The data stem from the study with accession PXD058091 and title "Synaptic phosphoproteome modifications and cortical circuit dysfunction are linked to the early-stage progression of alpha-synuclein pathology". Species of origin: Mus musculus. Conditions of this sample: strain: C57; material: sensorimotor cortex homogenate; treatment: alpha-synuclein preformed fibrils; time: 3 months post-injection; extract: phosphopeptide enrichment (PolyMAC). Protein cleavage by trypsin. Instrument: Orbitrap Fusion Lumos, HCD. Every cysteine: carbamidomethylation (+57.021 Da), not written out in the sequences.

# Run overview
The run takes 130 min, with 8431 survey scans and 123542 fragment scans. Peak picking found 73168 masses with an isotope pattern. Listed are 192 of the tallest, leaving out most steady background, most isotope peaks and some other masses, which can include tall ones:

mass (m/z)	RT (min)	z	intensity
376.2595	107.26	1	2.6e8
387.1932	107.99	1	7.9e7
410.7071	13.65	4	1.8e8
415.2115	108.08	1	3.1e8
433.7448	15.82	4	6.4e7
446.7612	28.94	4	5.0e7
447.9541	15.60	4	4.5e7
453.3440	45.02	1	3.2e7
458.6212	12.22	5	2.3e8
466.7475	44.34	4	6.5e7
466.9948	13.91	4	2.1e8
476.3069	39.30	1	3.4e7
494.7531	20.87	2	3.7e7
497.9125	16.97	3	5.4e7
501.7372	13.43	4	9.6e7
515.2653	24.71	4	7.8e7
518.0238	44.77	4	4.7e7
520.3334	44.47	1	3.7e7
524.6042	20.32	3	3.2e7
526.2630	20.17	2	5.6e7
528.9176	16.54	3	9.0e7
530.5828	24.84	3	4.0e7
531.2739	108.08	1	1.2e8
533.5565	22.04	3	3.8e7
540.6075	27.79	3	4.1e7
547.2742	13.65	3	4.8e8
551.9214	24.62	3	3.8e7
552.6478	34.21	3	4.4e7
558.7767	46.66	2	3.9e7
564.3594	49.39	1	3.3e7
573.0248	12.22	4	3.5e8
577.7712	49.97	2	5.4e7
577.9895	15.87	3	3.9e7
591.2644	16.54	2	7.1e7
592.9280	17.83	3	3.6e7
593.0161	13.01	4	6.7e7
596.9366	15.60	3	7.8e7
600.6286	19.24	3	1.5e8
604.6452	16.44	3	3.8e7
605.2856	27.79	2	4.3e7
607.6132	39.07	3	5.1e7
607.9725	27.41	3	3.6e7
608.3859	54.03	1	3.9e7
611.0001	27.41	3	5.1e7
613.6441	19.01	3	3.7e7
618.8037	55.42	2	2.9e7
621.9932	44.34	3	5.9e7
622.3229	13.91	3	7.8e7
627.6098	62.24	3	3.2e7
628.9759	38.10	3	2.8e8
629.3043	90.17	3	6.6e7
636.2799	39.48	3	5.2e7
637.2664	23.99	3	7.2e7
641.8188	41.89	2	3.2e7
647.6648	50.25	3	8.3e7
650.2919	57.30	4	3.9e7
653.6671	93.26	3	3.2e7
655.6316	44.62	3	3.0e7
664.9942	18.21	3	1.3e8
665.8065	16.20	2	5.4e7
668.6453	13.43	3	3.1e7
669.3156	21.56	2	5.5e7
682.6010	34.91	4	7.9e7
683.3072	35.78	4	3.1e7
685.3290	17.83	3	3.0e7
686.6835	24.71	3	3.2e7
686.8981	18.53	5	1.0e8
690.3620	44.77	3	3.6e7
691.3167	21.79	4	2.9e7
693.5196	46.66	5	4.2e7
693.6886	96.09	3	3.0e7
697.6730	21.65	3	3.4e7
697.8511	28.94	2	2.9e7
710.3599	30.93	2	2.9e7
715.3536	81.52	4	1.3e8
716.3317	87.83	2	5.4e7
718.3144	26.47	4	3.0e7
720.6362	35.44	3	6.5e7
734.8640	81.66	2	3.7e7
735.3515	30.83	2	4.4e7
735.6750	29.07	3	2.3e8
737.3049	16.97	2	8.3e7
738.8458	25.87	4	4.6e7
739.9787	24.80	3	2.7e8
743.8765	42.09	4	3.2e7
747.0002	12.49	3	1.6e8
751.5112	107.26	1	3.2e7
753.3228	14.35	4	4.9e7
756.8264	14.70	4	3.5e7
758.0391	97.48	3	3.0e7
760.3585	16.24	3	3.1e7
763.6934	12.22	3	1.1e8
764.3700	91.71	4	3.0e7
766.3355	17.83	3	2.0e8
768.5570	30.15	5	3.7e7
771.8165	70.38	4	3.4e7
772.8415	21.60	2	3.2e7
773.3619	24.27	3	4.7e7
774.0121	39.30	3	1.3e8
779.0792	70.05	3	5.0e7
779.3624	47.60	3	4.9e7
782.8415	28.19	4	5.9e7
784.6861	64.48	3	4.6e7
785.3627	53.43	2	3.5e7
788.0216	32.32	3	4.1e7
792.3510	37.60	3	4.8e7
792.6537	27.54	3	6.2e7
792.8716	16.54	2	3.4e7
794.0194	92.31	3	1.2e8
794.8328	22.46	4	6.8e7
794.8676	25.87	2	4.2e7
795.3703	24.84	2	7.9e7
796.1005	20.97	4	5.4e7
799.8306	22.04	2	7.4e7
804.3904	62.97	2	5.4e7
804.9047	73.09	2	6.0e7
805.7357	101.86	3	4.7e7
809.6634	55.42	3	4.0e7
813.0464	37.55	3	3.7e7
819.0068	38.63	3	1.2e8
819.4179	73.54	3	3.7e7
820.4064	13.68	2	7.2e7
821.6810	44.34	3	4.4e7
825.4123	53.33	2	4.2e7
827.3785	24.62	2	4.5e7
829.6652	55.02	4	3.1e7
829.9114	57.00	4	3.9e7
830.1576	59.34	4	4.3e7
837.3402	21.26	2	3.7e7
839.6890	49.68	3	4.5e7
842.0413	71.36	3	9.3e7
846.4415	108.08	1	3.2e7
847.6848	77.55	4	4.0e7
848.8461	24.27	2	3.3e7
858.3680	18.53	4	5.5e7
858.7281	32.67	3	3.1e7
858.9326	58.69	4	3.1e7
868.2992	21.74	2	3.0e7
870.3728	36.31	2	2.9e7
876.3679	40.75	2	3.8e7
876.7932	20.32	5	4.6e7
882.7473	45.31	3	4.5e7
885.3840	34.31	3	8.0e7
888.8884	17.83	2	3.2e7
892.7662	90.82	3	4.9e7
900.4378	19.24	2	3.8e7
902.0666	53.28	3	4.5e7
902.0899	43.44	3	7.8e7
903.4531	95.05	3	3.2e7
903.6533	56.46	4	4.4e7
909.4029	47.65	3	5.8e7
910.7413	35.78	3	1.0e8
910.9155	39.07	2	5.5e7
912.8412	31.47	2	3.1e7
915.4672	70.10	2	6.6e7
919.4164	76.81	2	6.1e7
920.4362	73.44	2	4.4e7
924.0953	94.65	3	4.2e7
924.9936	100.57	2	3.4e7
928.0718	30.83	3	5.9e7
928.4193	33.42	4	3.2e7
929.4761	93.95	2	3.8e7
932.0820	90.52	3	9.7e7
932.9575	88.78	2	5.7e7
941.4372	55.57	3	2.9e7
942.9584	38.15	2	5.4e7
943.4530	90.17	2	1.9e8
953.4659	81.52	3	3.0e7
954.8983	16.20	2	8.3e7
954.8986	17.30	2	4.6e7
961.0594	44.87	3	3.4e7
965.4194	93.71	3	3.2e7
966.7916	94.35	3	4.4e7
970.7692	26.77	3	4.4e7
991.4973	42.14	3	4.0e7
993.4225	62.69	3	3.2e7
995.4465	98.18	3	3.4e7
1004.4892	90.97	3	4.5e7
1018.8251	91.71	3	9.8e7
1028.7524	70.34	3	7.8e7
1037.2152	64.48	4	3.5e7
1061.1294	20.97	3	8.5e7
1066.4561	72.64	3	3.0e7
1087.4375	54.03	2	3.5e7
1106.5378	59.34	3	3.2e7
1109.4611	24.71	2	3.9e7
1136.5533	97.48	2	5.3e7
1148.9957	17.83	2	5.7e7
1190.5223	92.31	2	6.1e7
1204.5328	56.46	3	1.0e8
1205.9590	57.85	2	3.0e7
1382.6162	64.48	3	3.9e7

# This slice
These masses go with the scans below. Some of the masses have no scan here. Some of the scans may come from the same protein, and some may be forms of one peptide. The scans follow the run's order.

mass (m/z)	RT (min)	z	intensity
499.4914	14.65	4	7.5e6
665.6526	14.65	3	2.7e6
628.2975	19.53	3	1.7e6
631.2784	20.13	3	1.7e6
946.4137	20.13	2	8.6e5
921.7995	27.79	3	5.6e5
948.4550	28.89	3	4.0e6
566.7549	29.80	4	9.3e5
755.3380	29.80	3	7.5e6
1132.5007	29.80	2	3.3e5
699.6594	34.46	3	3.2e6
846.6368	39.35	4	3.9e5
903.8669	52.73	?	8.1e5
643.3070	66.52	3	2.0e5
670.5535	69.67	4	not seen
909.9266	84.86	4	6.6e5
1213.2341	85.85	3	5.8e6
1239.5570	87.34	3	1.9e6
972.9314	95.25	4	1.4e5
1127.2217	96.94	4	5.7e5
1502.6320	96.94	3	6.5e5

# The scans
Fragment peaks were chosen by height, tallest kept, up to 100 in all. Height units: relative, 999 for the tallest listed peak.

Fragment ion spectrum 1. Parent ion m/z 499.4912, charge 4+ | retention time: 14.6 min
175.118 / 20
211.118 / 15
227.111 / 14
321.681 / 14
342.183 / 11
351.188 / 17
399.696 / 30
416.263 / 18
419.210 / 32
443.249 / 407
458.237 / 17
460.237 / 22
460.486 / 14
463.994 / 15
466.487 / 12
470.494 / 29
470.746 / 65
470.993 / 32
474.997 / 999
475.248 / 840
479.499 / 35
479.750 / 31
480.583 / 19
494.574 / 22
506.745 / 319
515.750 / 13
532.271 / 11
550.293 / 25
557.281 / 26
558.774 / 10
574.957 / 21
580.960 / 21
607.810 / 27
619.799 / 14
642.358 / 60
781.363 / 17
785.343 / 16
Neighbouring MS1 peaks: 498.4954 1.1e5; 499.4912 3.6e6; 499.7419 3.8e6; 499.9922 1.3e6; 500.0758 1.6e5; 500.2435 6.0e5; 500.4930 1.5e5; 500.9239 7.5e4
Shortlist:
- ARTES[Phospho]RDVDSRPEIQR, probability 85%
- ART[Phospho]ESRDVDSRPEIQR, probability 5%
Source protein: CKLF-like MARVEL transmembrane domain-containing protein 4 (Cmtm4, Q8CJ61)
Matched peaks, taking the likeliest candidate:
m/z 175.118: y1
m/z 211.118: b2-NH3
m/z 321.681: y5++
m/z 342.183: b6-H3PO4++
m/z 399.696: b7-H3PO4++
m/z 416.263: y3
m/z 443.249: y7++
m/z 458.237: b4
m/z 474.997: parent-H3PO4++++
m/z 475.248: parent-H3PO4++++ M+1
m/z 506.745: b9-H3PO4++
m/z 550.293: y9++
m/z 607.810: y10++
m/z 642.358: y5

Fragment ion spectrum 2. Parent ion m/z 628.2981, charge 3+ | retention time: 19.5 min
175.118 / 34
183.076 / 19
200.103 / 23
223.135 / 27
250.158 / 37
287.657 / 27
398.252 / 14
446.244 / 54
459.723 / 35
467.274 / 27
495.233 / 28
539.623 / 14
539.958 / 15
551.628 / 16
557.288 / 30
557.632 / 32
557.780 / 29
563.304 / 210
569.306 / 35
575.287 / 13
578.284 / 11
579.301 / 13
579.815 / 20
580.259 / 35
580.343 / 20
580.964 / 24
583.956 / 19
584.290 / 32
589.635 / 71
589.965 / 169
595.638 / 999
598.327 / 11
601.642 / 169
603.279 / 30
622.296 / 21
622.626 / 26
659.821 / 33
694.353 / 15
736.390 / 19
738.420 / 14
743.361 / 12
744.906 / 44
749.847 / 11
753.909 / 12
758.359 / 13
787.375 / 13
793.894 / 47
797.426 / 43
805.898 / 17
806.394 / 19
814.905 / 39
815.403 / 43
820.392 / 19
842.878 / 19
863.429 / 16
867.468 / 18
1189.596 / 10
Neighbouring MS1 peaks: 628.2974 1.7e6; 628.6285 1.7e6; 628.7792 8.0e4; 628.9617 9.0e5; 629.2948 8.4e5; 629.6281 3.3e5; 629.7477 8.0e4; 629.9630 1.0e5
Shortlist:
- RLQS[Phospho]IGTENTEENRR, probability 99%
Source protein: Fructose-bisphosphate aldolase A (Aldoa, P05064)
Matched peaks:
m/z 175.118: y1
m/z 223.135: y3++
m/z 287.657: y4++
m/z 398.252: b3
m/z 459.723: y7++
m/z 467.274: b4-H3PO4
m/z 595.638: parent-H3PO4+++
m/z 603.279: y10++
m/z 622.296: parent-H2O+++
m/z 622.626: parent-NH3+++
m/z 659.821: y11++
m/z 738.420: b7-H3PO4
m/z 758.359: y13-H3PO4++
m/z 787.375: y6-NH3
m/z 805.898: b14-H3PO4++
m/z 806.394: b14-H3PO4++ M+1
m/z 814.905: y14-H3PO4++
m/z 815.403: y14-H3PO4++ M+1
m/z 867.468: b8-H3PO4

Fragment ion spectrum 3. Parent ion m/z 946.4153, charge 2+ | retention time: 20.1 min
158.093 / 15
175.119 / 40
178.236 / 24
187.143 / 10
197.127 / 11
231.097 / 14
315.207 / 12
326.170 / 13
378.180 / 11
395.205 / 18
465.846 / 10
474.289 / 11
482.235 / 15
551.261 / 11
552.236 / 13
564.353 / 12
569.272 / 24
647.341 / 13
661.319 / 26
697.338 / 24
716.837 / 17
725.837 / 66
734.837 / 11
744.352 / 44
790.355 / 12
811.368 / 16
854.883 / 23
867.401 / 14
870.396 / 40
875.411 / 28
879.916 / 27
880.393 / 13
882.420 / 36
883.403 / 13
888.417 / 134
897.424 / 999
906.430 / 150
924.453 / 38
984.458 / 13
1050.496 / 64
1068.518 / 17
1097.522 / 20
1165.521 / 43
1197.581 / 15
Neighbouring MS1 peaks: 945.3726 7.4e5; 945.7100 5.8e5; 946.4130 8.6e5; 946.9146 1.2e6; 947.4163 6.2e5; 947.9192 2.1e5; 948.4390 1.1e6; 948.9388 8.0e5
Shortlist:
- LTEERDGS[Phospho]LNQSSGYR, probability 99%
Source protein: Tyrosine-protein kinase Fyn (Fyn, P39688)
Matched peaks:
m/z 158.093: y1-NH3
m/z 175.119: y1
m/z 187.143: a2
m/z 197.127: b2-H2O
m/z 231.097: int(TE)
m/z 326.170: b3-H2O
m/z 378.180: y3-NH3
m/z 395.205: y3
m/z 482.235: y4
m/z 551.261: y5-H2O
m/z 552.236: y5-NH3
m/z 569.272: y5
m/z 661.319: y12-H3PO4++
m/z 725.837: y13-H3PO4++
m/z 744.352: b6
m/z 790.355: y14-H3PO4++
m/z 811.368: y7
m/z 870.396: b8-H3PO4
m/z 897.424: parent-H3PO4++
m/z 924.453: y8
m/z 1050.496: y10-H3PO4
m/z 1097.522: b10-H3PO4
m/z 1165.521: y11-H3PO4

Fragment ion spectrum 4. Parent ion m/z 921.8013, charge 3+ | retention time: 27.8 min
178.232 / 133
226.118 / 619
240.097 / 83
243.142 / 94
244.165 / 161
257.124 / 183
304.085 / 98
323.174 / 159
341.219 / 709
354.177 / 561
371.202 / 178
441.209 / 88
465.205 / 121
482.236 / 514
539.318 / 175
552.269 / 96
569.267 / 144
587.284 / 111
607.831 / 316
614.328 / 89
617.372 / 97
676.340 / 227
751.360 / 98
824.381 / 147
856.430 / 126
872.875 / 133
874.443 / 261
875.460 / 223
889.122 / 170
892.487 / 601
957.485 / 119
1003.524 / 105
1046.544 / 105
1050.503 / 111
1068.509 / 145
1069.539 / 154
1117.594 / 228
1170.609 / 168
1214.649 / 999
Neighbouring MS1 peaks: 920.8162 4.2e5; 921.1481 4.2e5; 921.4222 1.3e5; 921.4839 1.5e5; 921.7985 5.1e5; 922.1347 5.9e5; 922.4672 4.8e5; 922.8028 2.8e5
Shortlist:
- GSGVAQSPQQQPQQQPPQPQQPTPPK, probability 90%
Source protein: Phosphofurin acidic cluster sorting protein 1 (Pacs1, Q8K212)
Matched peaks:
m/z 226.118: int(PQ)
m/z 244.165: y2
m/z 257.124: int(QQ)
m/z 341.219: y3
m/z 354.177: b5-H2O
m/z 441.209: int(QSPQ)
m/z 482.236: b6-H2O
m/z 539.318: y5
m/z 569.267: b7-H2O
m/z 587.284: b7
m/z 607.831: y11++
m/z 676.340: int(PQQQPP)
m/z 875.460: y8-NH3
m/z 892.487: y8
m/z 1003.524: y9-NH3
m/z 1050.503: b11-H2O
m/z 1068.509: b11
m/z 1117.594: y10
m/z 1214.649: y11

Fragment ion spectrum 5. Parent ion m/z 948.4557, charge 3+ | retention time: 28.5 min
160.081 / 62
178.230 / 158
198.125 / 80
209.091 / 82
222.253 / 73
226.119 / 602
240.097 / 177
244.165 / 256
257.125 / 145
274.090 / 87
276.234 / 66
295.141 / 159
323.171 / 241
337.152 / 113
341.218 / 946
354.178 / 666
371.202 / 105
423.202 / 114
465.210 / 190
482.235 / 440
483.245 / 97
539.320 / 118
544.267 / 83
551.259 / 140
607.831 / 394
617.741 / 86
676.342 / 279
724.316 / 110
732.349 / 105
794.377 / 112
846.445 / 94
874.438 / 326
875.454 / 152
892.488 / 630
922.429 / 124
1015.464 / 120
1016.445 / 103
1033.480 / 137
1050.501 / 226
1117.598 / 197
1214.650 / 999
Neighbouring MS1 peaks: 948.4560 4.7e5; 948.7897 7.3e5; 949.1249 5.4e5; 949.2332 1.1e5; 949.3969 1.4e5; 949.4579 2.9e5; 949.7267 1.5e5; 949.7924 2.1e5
Against scan 4, the neutral mass is about 79.96 Da heavier. The peaks in common include that scan's y2, y3, y5, y8, y10, y11 and y11++.
Shortlist:
- GS[Phospho]GVAQSPQQQPQQQPPQPQQPTPPK, probability 75%
- GSGVAQS[Phospho]PQQQPQQQPPQPQQPTPPK, probability 15%
Source protein: Phosphofurin acidic cluster sorting protein 1 (Pacs1, Q8K212)
Matched peaks, taking the likeliest candidate:
m/z 198.125: int(PQ-CO)
m/z 226.119: int(PQ)
m/z 244.165: y2
m/z 257.125: int(QQ)
m/z 323.171: int(QPP)
m/z 341.218: y3
m/z 354.178: b5-H3PO4
m/z 482.235: b6-H3PO4
m/z 539.320: y5
m/z 607.831: y11++
m/z 676.342: int(PQQQPP)
m/z 794.377: b9-H3PO4
m/z 875.454: y8-NH3
m/z 892.488: y8
m/z 922.429: b10-H3PO4
m/z 1050.501: b11-H3PO4
m/z 1117.598: y10
m/z 1214.650: y11

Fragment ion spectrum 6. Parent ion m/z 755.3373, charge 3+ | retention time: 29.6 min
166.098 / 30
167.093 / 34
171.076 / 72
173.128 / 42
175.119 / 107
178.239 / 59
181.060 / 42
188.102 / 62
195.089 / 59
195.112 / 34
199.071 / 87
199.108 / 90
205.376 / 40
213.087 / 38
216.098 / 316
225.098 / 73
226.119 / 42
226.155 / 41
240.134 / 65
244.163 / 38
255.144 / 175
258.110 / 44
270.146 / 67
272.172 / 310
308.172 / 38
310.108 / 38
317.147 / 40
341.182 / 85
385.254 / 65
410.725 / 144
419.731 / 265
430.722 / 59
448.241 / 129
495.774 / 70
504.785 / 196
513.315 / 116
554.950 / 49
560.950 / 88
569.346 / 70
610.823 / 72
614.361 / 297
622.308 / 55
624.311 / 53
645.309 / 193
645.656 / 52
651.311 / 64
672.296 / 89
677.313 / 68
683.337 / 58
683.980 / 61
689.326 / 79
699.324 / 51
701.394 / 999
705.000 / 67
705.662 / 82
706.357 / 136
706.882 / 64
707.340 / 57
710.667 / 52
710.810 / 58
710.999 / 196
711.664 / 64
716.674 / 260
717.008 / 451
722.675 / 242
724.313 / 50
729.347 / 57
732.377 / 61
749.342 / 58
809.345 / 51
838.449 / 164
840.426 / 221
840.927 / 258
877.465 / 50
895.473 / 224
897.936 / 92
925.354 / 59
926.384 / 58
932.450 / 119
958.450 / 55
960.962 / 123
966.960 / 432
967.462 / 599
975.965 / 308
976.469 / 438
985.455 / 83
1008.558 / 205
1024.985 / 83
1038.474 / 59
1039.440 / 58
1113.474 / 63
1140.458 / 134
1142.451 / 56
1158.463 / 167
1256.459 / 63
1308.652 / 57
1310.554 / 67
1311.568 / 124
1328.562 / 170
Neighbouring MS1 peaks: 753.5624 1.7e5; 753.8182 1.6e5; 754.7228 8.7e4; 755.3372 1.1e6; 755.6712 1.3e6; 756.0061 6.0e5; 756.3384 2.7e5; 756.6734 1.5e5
Shortlist:
- TNSS[Phospho]DSERSPDLGHSTQIPR, probability 90%
- TNS[Phospho]SDSERSPDLGHSTQIPR, probability 10%
Source protein: Phosphofurin acidic cluster sorting protein 1 (Pacs1, Q8K212)
Matched peaks, taking the likeliest candidate:
m/z 167.093: int(GH-CO)
m/z 175.119: y1
m/z 188.102: a2
m/z 195.089: int(GH)
m/z 199.071: b2-NH3
m/z 213.087: int(PD)
m/z 216.098: b2
m/z 225.098: int(HS)
m/z 255.144: y2-NH3
m/z 272.172: y2
m/z 308.172: int(LGH)
m/z 317.147: int(STQ)
m/z 385.254: y3
m/z 410.725: y7-H2O++
m/z 419.731: y7++
m/z 448.241: y8++
m/z 495.774: y9-H2O++
m/z 504.785: y9++
m/z 513.315: y4
m/z 610.823: y11++
m/z 614.361: y5
m/z 701.394: y6
m/z 722.675: parent-H3PO4+++
m/z 838.449: y7
m/z 840.426: y15++
m/z 840.927: y15++ M+1
m/z 877.465: y8-H2O
m/z 895.473: y8
m/z 897.936: y16++
m/z 932.450: y17-H3PO4++
m/z 975.965: y18-H3PO4++
m/z 976.469: y18-H3PO4++ M+1
m/z 1008.558: y9
m/z 1158.463: b11-H3PO4
m/z 1328.562: b13-H3PO4

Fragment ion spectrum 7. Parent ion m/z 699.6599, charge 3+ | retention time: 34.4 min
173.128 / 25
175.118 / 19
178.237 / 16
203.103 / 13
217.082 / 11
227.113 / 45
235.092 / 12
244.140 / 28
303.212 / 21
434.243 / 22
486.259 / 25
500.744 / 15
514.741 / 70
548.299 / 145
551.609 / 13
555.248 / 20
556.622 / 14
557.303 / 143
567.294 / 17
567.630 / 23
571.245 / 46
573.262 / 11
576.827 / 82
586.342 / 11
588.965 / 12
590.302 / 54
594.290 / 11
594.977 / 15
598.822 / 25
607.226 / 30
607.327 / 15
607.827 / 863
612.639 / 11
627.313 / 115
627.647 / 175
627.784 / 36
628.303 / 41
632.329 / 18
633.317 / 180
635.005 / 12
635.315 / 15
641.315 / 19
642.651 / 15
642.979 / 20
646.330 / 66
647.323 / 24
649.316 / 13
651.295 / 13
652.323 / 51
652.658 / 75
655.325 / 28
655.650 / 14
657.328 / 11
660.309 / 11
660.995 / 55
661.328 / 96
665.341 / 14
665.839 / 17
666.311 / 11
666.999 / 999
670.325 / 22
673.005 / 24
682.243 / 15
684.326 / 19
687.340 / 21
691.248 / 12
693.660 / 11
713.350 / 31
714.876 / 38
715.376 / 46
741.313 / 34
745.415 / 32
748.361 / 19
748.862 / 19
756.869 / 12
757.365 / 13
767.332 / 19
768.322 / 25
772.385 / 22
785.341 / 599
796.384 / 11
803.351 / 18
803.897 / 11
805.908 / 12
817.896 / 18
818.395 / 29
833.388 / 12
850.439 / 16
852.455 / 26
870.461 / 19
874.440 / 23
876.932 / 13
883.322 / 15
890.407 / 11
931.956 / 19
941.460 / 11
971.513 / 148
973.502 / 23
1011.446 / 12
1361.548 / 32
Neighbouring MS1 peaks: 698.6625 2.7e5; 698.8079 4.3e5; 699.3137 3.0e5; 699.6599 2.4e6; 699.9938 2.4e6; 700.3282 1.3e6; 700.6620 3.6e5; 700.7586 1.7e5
Shortlist:
- T[Phospho]ESRDVDSRPEIQRLDT, probability 60%
- TES[Phospho]RDVDSRPEIQRLDT, probability 35%
Source protein: CKLF-like MARVEL transmembrane domain-containing protein 4 (Cmtm4, Q8CJ61)
Matched peaks, taking the likeliest candidate:
m/z 217.082: y2-H2O
m/z 235.092: y2
m/z 244.140: int(SR)
m/z 486.259: y8++
m/z 514.741: b9-H3PO4++
m/z 567.294: y14+++
m/z 567.630: y14+++ M+1
m/z 571.245: b5-H3PO4
m/z 598.822: y10-H2O++
m/z 607.827: y10++
m/z 627.784: b11-H3PO4++
m/z 632.329: y5
m/z 665.341: y11++
m/z 665.839: y11++ M+1
m/z 666.999: parent-H3PO4+++
m/z 670.325: b6-H3PO4
m/z 684.326: b12-H3PO4++
m/z 693.660: parent-H2O+++
m/z 714.876: y12++
m/z 715.376: y12++ M+1
m/z 745.415: y6
m/z 748.361: b13-H3PO4++
m/z 748.862: b13-H3PO4++ M+1
m/z 772.385: y13++
m/z 785.341: b7-H3PO4
m/z 850.439: y14++
m/z 883.322: b7
m/z 971.513: y8

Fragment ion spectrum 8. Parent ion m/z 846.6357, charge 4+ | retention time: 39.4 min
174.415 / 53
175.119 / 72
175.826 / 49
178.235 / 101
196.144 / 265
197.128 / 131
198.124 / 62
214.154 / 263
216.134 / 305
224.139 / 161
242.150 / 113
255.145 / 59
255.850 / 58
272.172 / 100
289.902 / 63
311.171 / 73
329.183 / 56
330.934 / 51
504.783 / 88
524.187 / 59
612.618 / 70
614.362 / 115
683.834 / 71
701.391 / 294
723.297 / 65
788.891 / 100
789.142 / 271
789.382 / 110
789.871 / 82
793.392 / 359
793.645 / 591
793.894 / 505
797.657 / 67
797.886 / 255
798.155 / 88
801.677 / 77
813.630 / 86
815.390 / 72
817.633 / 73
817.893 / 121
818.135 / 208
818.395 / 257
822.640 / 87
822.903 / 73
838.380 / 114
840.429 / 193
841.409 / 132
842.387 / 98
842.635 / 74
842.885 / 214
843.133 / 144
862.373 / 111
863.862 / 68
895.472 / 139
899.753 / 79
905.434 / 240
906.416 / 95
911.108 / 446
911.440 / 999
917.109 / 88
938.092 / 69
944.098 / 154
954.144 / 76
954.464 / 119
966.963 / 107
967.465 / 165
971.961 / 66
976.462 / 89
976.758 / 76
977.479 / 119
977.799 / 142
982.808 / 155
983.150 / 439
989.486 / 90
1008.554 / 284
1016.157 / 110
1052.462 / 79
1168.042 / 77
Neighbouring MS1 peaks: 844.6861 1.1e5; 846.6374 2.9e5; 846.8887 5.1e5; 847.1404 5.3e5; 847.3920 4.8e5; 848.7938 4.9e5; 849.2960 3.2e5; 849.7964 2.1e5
Shortlist:
- QLSKPLS[Phospho]ERT[Phospho]N[Deamidated]SSDSERSPDLGHSTQIPR, probability 20%
- QLSKPLS[Phospho]ERTNS[Phospho]SDSERSPDLGHSTQIPR as its M+1 isotope, probability 10%
- QLSKPLS[Phospho]ERTNSS[Phospho]DSERSPDLGHSTQIPR as its M+1 isotope, probability 10%
- QLSKPLSERTNS[Phospho]S[Phospho]DSERSPDLGHSTQIPR as its M+1 isotope, probability 5%
Source protein: Phosphofurin acidic cluster sorting protein 1 (Pacs1, Q8K212), if the peptide is right
Matched peaks, taking the likeliest candidate:
m/z 175.119: y1
m/z 214.154: a2
m/z 224.139: b2-H2O
m/z 242.150: b2
m/z 255.145: y2-NH3
m/z 272.172: y2
m/z 311.171: b3-H2O
m/z 329.183: b3
m/z 504.783: y9++
m/z 614.362: y5
m/z 701.391: y6
m/z 840.429: y15++
m/z 842.387: parent-NH3++++
m/z 842.635: parent-NH3++++ M+1
m/z 842.885: parent-NH3++++ M+2
m/z 843.133: parent-NH3++++ M+3
m/z 895.472: y8
m/z 976.462: y18-NH3++
m/z 1008.554: y9

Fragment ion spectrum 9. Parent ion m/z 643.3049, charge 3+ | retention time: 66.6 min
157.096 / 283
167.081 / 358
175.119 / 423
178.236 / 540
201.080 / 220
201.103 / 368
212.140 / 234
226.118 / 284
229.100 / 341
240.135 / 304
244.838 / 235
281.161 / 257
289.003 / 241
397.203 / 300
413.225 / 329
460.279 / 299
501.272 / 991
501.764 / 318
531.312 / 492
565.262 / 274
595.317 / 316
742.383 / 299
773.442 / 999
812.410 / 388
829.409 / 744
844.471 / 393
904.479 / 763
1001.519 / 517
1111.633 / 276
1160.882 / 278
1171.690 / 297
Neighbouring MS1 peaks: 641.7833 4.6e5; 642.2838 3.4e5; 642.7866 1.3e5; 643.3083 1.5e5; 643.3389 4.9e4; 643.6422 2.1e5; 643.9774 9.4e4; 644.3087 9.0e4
Shortlist:
- GS[Phospho]LGKDTTSPMELAALEK, probability 40%
- GSLGKDTTS[Phospho]PMELAALEK, probability 25%
- GSLGKDT[Phospho]TSPMELAALEK, probability 20%
- GSLGKDTT[Phospho]SPMELAALEK, probability 5%
Source protein: Phosphofurin acidic cluster sorting protein 1 (Pacs1, Q8K212)
Matched peaks, taking the likeliest candidate:
m/z 229.100: int(PM)
m/z 240.135: b3-H3PO4
m/z 460.279: y4
m/z 501.272: y9++
m/z 531.312: y5
m/z 595.317: y11++
m/z 742.383: b8-H3PO4
m/z 773.442: y7
m/z 829.409: b9-H3PO4
m/z 904.479: y8
m/z 1001.519: y9

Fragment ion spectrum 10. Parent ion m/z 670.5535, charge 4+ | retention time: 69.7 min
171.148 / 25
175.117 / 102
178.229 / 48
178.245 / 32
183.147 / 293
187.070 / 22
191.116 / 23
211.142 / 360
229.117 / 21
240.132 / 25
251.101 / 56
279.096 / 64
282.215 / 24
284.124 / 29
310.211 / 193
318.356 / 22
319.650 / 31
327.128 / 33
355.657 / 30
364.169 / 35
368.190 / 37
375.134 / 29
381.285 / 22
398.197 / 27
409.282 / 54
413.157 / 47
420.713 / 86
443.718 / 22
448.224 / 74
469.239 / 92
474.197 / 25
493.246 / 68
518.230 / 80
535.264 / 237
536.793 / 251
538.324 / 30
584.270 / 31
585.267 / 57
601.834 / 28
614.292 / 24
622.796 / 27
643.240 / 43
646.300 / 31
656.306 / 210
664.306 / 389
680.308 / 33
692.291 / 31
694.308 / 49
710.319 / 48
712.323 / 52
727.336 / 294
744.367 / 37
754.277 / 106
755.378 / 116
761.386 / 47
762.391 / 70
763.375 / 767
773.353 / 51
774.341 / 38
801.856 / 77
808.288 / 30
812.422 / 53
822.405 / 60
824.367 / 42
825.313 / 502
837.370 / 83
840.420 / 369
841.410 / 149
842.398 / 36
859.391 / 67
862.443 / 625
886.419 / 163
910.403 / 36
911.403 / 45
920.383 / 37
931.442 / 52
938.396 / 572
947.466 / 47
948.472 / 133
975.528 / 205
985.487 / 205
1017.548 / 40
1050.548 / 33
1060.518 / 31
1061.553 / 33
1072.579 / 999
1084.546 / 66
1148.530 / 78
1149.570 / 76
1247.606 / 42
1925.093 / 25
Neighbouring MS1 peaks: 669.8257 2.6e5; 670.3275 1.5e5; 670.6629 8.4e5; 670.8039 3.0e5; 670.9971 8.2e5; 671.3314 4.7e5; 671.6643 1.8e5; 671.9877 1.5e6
Shortlist:
- EKQPDNFFAGGEDCVVMVAHESGR, probability 99%
Source protein: Neurocan core protein (Ncan, P55066)
Matched peaks:
m/z 175.117: y1
m/z 240.132: b2-H2O
m/z 319.650: y6-H2O++
m/z 368.190: b3-H2O
m/z 443.718: y8++
m/z 493.246: y9++
m/z 585.267: y5
m/z 622.796: y11++
m/z 656.306: y6
m/z 680.308: y12++
m/z 694.308: b6-H2O
m/z 712.323: b6
m/z 755.378: y7
m/z 801.856: y15++
m/z 837.370: y16++
m/z 859.391: b7
m/z 886.419: y8
m/z 985.487: y9
m/z 1084.546: y10

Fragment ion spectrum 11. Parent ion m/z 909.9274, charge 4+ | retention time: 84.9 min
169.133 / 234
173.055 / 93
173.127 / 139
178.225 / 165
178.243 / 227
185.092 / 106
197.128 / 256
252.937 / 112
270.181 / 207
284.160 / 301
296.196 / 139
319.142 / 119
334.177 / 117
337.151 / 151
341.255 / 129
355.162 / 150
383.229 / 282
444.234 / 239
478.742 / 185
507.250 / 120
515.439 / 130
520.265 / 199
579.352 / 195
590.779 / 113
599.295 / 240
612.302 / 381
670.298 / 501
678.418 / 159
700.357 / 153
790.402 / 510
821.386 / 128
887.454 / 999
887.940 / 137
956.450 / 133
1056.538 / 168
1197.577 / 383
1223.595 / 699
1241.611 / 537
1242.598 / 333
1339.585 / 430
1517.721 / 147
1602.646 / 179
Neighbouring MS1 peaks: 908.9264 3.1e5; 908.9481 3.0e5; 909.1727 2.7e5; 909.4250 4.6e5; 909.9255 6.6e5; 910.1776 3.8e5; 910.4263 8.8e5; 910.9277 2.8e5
Shortlist:
- VGLVEDSPSTAGDGDDSPVVSLTVPS[Phospho]TSPPSSSGLSR, probability 50%
- VGLVEDSPSTAGDGDDSPVVSLTVPSTS[Phospho]PPSSSGLSR, probability 10%
Source protein: Phosphofurin acidic cluster sorting protein 1 (Pacs1, Q8K212), if the peptide is right
Matched peaks, taking the likeliest candidate:
m/z 270.181: b3
m/z 284.160: int(SPV)
m/z 296.196: int(PVV)
m/z 383.229: int(SPVV)
m/z 444.234: y9++
m/z 478.742: y10-H2O++
m/z 670.298: y13++
m/z 700.357: b7
m/z 790.402: y8
m/z 887.454: y9
m/z 1241.611: y13-H3PO4
m/z 1339.585: y13

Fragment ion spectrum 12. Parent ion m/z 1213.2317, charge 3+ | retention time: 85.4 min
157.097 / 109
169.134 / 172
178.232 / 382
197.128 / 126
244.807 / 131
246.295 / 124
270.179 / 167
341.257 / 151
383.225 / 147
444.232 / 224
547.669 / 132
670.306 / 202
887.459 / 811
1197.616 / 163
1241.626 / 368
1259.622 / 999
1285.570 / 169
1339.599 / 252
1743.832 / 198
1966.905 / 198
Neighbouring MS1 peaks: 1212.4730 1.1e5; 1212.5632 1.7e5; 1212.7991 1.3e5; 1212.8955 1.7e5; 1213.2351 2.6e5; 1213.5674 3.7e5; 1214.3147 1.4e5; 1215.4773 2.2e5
Shortlist:
- VGLVEDSPSTAGDGDDSPVVSLTVPSTS[Phospho]PPSSSGLSR as its M+1 isotope, probability 40%
- VGLVEDSPSTAGDGDDSPVVSLTVPS[Phospho]TSPPSSSGLSR as its M+1 isotope, probability 10%
- VGLVEDSPSTAGDGDDSPVVSLTVPST[Phospho]SPPSSSGLSR as its M+1 isotope, probability 5%
Source protein: Phosphofurin acidic cluster sorting protein 1 (Pacs1, Q8K212), if the peptide is right
Matched peaks, taking the likeliest candidate:
m/z 157.097: b2
m/z 169.134: int(PV-CO)
m/z 197.128: int(PV)
m/z 270.179: b3
m/z 444.232: y9++
m/z 670.306: y13++
m/z 887.459: y9
m/z 1241.626: y13-H3PO4
m/z 1285.570: b14
m/z 1339.599: y13
m/z 1966.905: b21-H2O

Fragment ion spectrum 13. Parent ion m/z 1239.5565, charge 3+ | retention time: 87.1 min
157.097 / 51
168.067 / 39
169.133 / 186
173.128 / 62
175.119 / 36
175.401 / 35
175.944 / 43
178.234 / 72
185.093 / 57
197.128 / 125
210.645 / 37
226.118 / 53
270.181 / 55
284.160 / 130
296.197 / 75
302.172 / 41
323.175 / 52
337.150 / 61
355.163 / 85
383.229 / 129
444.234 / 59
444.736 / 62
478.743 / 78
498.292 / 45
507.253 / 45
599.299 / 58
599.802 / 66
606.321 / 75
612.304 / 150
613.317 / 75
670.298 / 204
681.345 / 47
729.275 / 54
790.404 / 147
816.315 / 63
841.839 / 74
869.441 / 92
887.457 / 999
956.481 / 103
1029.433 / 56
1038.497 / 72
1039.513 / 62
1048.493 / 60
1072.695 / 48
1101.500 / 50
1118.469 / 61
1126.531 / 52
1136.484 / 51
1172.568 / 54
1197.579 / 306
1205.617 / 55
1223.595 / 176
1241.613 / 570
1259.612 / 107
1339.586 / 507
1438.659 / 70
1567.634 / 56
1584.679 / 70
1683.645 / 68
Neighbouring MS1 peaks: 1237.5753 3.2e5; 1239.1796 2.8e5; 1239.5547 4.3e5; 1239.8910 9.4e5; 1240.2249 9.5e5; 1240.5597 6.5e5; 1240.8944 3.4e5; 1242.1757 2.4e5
Shortlist:
- VGLVEDS[Phospho]PSTAGDGDDSPVVSLTVPSTS[Phospho]PPSSSGLSR, probability 45%
- VGLVEDSPS[Phospho]TAGDGDDSPVVSLTVPSTS[Phospho]PPSSSGLSR, probability 20%
- VGLVEDSPSTAGDGDDS[Phospho]PVVSLTVPSTS[Phospho]PPSSSGLSR, probability 15%
- VGLVEDSPSTAGDGDDSPVVS[Phospho]LTVPSTS[Phospho]PPSSSGLSR, probability 5%
Source protein: Phosphofurin acidic cluster sorting protein 1 (Pacs1, Q8K212)
Matched peaks, taking the likeliest candidate:
m/z 157.097: b2
m/z 169.133: int(PV-CO)
m/z 175.119: y1
m/z 185.093: int(PS)
m/z 197.128: int(PV)
m/z 270.181: b3
m/z 284.160: int(SPV)
m/z 296.197: int(PVV)
m/z 302.172: int(SLT)
m/z 383.229: int(SPVV)
m/z 444.234: y9++
m/z 444.736: y9++ M+1
m/z 478.743: y10-H3PO4++
m/z 498.292: b5
m/z 606.321: y6
m/z 613.317: b6
m/z 670.298: y13++
m/z 790.404: y8
m/z 869.441: y9-H2O
m/z 887.457: y9
m/z 956.481: y10-H3PO4
m/z 1038.497: b11-H3PO4
m/z 1118.469: b11-H2O
m/z 1136.484: b11
m/z 1241.613: y13-H3PO4
m/z 1339.586: y13
m/z 1438.659: y14
m/z 1584.679: b17-H3PO4

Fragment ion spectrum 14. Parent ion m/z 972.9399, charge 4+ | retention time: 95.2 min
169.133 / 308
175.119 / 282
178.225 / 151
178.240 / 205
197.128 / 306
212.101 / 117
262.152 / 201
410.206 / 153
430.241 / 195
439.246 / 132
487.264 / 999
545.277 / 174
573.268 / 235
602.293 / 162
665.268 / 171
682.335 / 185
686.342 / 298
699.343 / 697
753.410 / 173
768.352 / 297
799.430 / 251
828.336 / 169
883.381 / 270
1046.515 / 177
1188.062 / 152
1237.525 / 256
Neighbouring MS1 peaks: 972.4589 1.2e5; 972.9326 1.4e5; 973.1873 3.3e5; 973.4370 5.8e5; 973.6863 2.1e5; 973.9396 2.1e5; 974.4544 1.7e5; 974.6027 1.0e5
Shortlist:
- ESGLDYYPPSQYLLPVLEQDGAENTQDS[Phospho]PDGPASR, probability 90%
Source protein: E3 ubiquitin-protein ligase LRSAM1 (Lrsam1, Q80ZI6)
Matched peaks:
m/z 169.133: int(PV-CO)
m/z 175.119: y1
m/z 197.128: int(PV)
m/z 262.152: y2
m/z 410.206: int(PPSQ)
m/z 430.241: y4
m/z 487.264: y5
m/z 573.268: int(PPSQY)
m/z 602.293: y6
m/z 665.268: b6
m/z 699.343: y7
m/z 768.352: y8-H3PO4
m/z 828.336: b7
m/z 883.381: y9-H3PO4
m/z 1237.525: b11

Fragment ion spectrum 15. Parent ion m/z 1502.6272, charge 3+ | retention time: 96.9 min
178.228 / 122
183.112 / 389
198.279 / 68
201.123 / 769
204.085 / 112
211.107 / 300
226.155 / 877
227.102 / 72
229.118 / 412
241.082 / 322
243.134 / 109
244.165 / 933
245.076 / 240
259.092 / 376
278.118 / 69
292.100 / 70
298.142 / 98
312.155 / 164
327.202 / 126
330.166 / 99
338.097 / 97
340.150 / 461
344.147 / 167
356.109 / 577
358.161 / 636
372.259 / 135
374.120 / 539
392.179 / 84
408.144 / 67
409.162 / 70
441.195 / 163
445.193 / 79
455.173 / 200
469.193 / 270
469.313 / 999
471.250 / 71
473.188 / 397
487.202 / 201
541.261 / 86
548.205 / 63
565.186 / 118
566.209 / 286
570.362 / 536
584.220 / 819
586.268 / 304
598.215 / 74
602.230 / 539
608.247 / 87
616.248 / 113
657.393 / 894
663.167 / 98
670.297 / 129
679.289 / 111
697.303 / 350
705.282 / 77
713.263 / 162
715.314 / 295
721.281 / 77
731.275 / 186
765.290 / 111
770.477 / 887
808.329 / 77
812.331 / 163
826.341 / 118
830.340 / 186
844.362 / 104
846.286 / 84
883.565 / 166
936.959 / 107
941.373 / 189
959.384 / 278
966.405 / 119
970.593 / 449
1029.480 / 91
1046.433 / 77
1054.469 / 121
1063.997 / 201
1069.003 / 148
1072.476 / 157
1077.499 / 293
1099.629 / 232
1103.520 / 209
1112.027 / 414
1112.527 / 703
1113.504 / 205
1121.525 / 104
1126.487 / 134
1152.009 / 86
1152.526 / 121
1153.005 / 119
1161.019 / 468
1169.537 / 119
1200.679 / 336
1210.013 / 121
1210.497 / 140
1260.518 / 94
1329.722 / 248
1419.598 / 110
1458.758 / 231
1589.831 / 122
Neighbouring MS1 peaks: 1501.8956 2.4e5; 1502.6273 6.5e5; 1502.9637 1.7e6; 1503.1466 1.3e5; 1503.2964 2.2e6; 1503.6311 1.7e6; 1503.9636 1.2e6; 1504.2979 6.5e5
Shortlist:
- EVEEDLDELYDSLEMYNPS[Phospho]DS[Phospho]GPEMEETESILSTPKPK, probability 95%
Source protein: Phosphofurin acidic cluster sorting protein 1 (Pacs1, Q8K212)
Matched peaks:
m/z 201.123: a2
m/z 211.107: b2-H2O
m/z 226.155: y2-H2O
m/z 227.102: int(PE)
m/z 229.118: b2
m/z 241.082: int(EE-H2O)
m/z 243.134: int(EL)
m/z 244.165: y2
m/z 245.076: int(ED)
m/z 259.092: int(EE)
m/z 327.202: int(TPK)
m/z 330.166: a3
m/z 340.150: b3-H2O
m/z 344.147: int(DLD)
m/z 356.109: int(EED-H2O)
m/z 358.161: b3
m/z 372.259: y3
m/z 374.120: int(EED)
m/z 392.179: int(LYD)
m/z 445.193: int(DSLE)
m/z 469.193: b4-H2O
m/z 469.313: y4
m/z 473.188: int(VEED)
m/z 487.202: b4
m/z 570.362: y5
m/z 584.220: b5-H2O
m/z 602.230: b5
m/z 657.393: y6
m/z 697.303: b6-H2O
m/z 715.314: b6
m/z 770.477: y7
m/z 812.331: b7-H2O
m/z 830.340: b7
m/z 883.565: y8
m/z 936.959: y17++
m/z 941.373: b8-H2O
m/z 959.384: b8
m/z 970.593: y9
m/z 1054.469: b9-H2O
m/z 1072.476: b9
m/z 1099.629: y10
m/z 1161.019: y21-H3PO4++
m/z 1200.679: y11
m/z 1210.013: y21++
m/z 1329.722: y12
m/z 1458.758: y13

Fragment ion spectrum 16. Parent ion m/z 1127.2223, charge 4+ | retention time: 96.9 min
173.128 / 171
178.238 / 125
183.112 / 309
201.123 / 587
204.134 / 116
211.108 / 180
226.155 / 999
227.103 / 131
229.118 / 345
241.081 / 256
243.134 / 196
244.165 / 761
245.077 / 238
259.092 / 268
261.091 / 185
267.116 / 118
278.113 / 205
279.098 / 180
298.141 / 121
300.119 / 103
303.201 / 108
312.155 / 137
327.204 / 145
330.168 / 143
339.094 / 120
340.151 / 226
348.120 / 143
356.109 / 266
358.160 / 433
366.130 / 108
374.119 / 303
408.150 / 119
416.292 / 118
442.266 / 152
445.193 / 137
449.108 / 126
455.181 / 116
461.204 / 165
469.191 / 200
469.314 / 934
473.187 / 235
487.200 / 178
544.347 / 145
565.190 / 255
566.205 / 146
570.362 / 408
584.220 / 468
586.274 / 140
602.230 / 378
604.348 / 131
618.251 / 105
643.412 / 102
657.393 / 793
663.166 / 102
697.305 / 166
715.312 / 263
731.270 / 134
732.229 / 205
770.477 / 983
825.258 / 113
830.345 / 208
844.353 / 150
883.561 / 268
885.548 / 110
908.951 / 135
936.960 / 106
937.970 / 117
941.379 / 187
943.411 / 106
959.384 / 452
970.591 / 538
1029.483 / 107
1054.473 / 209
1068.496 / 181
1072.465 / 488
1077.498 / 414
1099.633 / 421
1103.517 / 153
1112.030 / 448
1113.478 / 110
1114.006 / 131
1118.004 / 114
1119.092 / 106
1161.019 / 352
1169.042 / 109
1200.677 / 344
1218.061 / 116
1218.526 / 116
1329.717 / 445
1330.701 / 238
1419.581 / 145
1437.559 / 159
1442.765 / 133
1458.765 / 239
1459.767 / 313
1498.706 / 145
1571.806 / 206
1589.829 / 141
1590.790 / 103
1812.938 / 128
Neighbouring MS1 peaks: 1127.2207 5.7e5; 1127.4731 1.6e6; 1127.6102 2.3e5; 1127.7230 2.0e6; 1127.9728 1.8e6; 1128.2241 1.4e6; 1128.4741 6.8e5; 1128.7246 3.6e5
Same neutral mass as scan 15, in a different charge state and at about the same time. The peaks in common include scan 15's y7, y8, y9, y10, y11, y12, y13 and y17++.
Shortlist:
- EVEEDLDELYDSLEMYNPS[Phospho]DS[Phospho]GPEMEETESILSTPKPK, probability 85%
Source protein: Phosphofurin acidic cluster sorting protein 1 (Pacs1, Q8K212)
Matched peaks:
m/z 201.123: a2
m/z 211.108: b2-H2O
m/z 226.155: y2-H2O
m/z 227.103: int(PE)
m/z 229.118: b2
m/z 241.081: int(EE-H2O)
m/z 243.134: int(EL)
m/z 244.165: y2
m/z 245.077: int(ED)
m/z 259.092: int(EE)
m/z 261.091: int(EM)
m/z 278.113: int(YN)
m/z 279.098: int(YD)
m/z 327.204: int(TPK)
m/z 330.168: a3
m/z 340.151: b3-H2O
m/z 348.120: int(YDS-H2O)
m/z 356.109: int(EED-H2O)
m/z 358.160: b3
m/z 366.130: int(YDS)
m/z 374.119: int(EED)
m/z 445.193: int(DSLE)
m/z 461.204: int(SLEM)
m/z 469.191: b4-H2O
m/z 469.314: y4
m/z 473.187: int(VEED)
m/z 487.200: b4
m/z 570.362: y5
m/z 584.220: b5-H2O
m/z 602.230: b5
m/z 657.393: y6
m/z 697.305: b6-H2O
m/z 715.312: b6
m/z 770.477: y7
m/z 830.345: b7
m/z 883.561: y8
m/z 936.960: y17++
m/z 941.379: b8-H2O
m/z 959.384: b8
m/z 970.591: y9
m/z 1072.465: b9
m/z 1099.633: y10
m/z 1161.019: y21-H3PO4++
m/z 1200.677: y11
m/z 1329.717: y12
m/z 1419.581: b12-H2O
m/z 1458.765: y13
m/z 1459.767: y13 M+1
m/z 1571.806: y14-H2O

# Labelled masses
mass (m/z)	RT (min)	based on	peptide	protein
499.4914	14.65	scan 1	ARTES[Phospho]RDVDSRPEIQR (site uncertain)	Cmtm4
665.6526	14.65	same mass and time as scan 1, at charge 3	ARTES[Phospho]RDVDSRPEIQR (site uncertain)	Cmtm4
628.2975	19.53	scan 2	RLQS[Phospho]IGTENTEENRR	Aldoa
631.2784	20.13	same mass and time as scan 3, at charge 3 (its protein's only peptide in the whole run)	LTEERDGS[Phospho]LNQSSGYR	Fyn (rests on one peptide)
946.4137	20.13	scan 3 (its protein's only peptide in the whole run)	LTEERDGS[Phospho]LNQSSGYR	Fyn (rests on one peptide)
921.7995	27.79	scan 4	GSGVAQSPQQQPQQQPPQPQQPTPPK	Pacs1
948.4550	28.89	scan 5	GS[Phospho]GVAQSPQQQPQQQPPQPQQPTPPK (site uncertain)	Pacs1
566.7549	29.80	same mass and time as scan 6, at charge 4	TNSS[Phospho]DSERSPDLGHSTQIPR (site uncertain)	Pacs1
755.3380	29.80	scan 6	TNSS[Phospho]DSERSPDLGHSTQIPR (site uncertain)	Pacs1
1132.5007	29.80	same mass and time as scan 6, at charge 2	TNSS[Phospho]DSERSPDLGHSTQIPR (site uncertain)	Pacs1
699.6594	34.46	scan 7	T[Phospho]ESRDVDSRPEIQRLDT (site uncertain)	Cmtm4
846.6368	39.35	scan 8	QLSKPLS[Phospho]ERT[Phospho]N[Deamidated]SSDSERSPDLGHSTQIPR (only a guess)	Pacs1, if the peptide is right
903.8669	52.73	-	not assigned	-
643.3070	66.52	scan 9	GS[Phospho]LGKDTTSPMELAALEK (site uncertain)	Pacs1
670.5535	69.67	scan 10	EKQPDNFFAGGEDCVVMVAHESGR	Ncan
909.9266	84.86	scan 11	VGLVEDSPSTAGDGDDSPVVSLTVPS[Phospho]TSPPSSSGLSR (only a guess)	Pacs1, if the peptide is right
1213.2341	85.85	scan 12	VGLVEDSPSTAGDGDDSPVVSLTVPSTS[Phospho]PPSSSGLSR as its M+1 isotope (only a guess)	Pacs1, if the peptide is right
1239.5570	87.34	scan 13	VGLVEDS[Phospho]PSTAGDGDDSPVVSLTVPSTS[Phospho]PPSSSGLSR (site uncertain)	Pacs1
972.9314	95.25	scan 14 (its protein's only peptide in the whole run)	ESGLDYYPPSQYLLPVLEQDGAENTQDS[Phospho]PDGPASR	Lrsam1 (rests on one peptide)
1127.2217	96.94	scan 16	EVEEDLDELYDSLEMYNPS[Phospho]DS[Phospho]GPEMEETESILSTPKPK	Pacs1
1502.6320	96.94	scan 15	EVEEDLDELYDSLEMYNPS[Phospho]DS[Phospho]GPEMEETESILSTPKPK	Pacs1

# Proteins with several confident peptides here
- Scans 1 and 7: 2 peptides of CKLF-like MARVEL transmembrane domain-containing protein 4 (Cmtm4, Q8CJ61). These scans cover residues 190-208 of its 208 residues.
- Scans 4, 5, 6, 9, 13, 15 and 16: 5 peptides of Phosphofurin acidic cluster sorting protein 1 (Pacs1, Q8K212). These scans cover residues 22-47, 359-396, 420-437, 524-543 and 752-788 of its 961 residues. Scans 8, 11 and 12 may belong here too.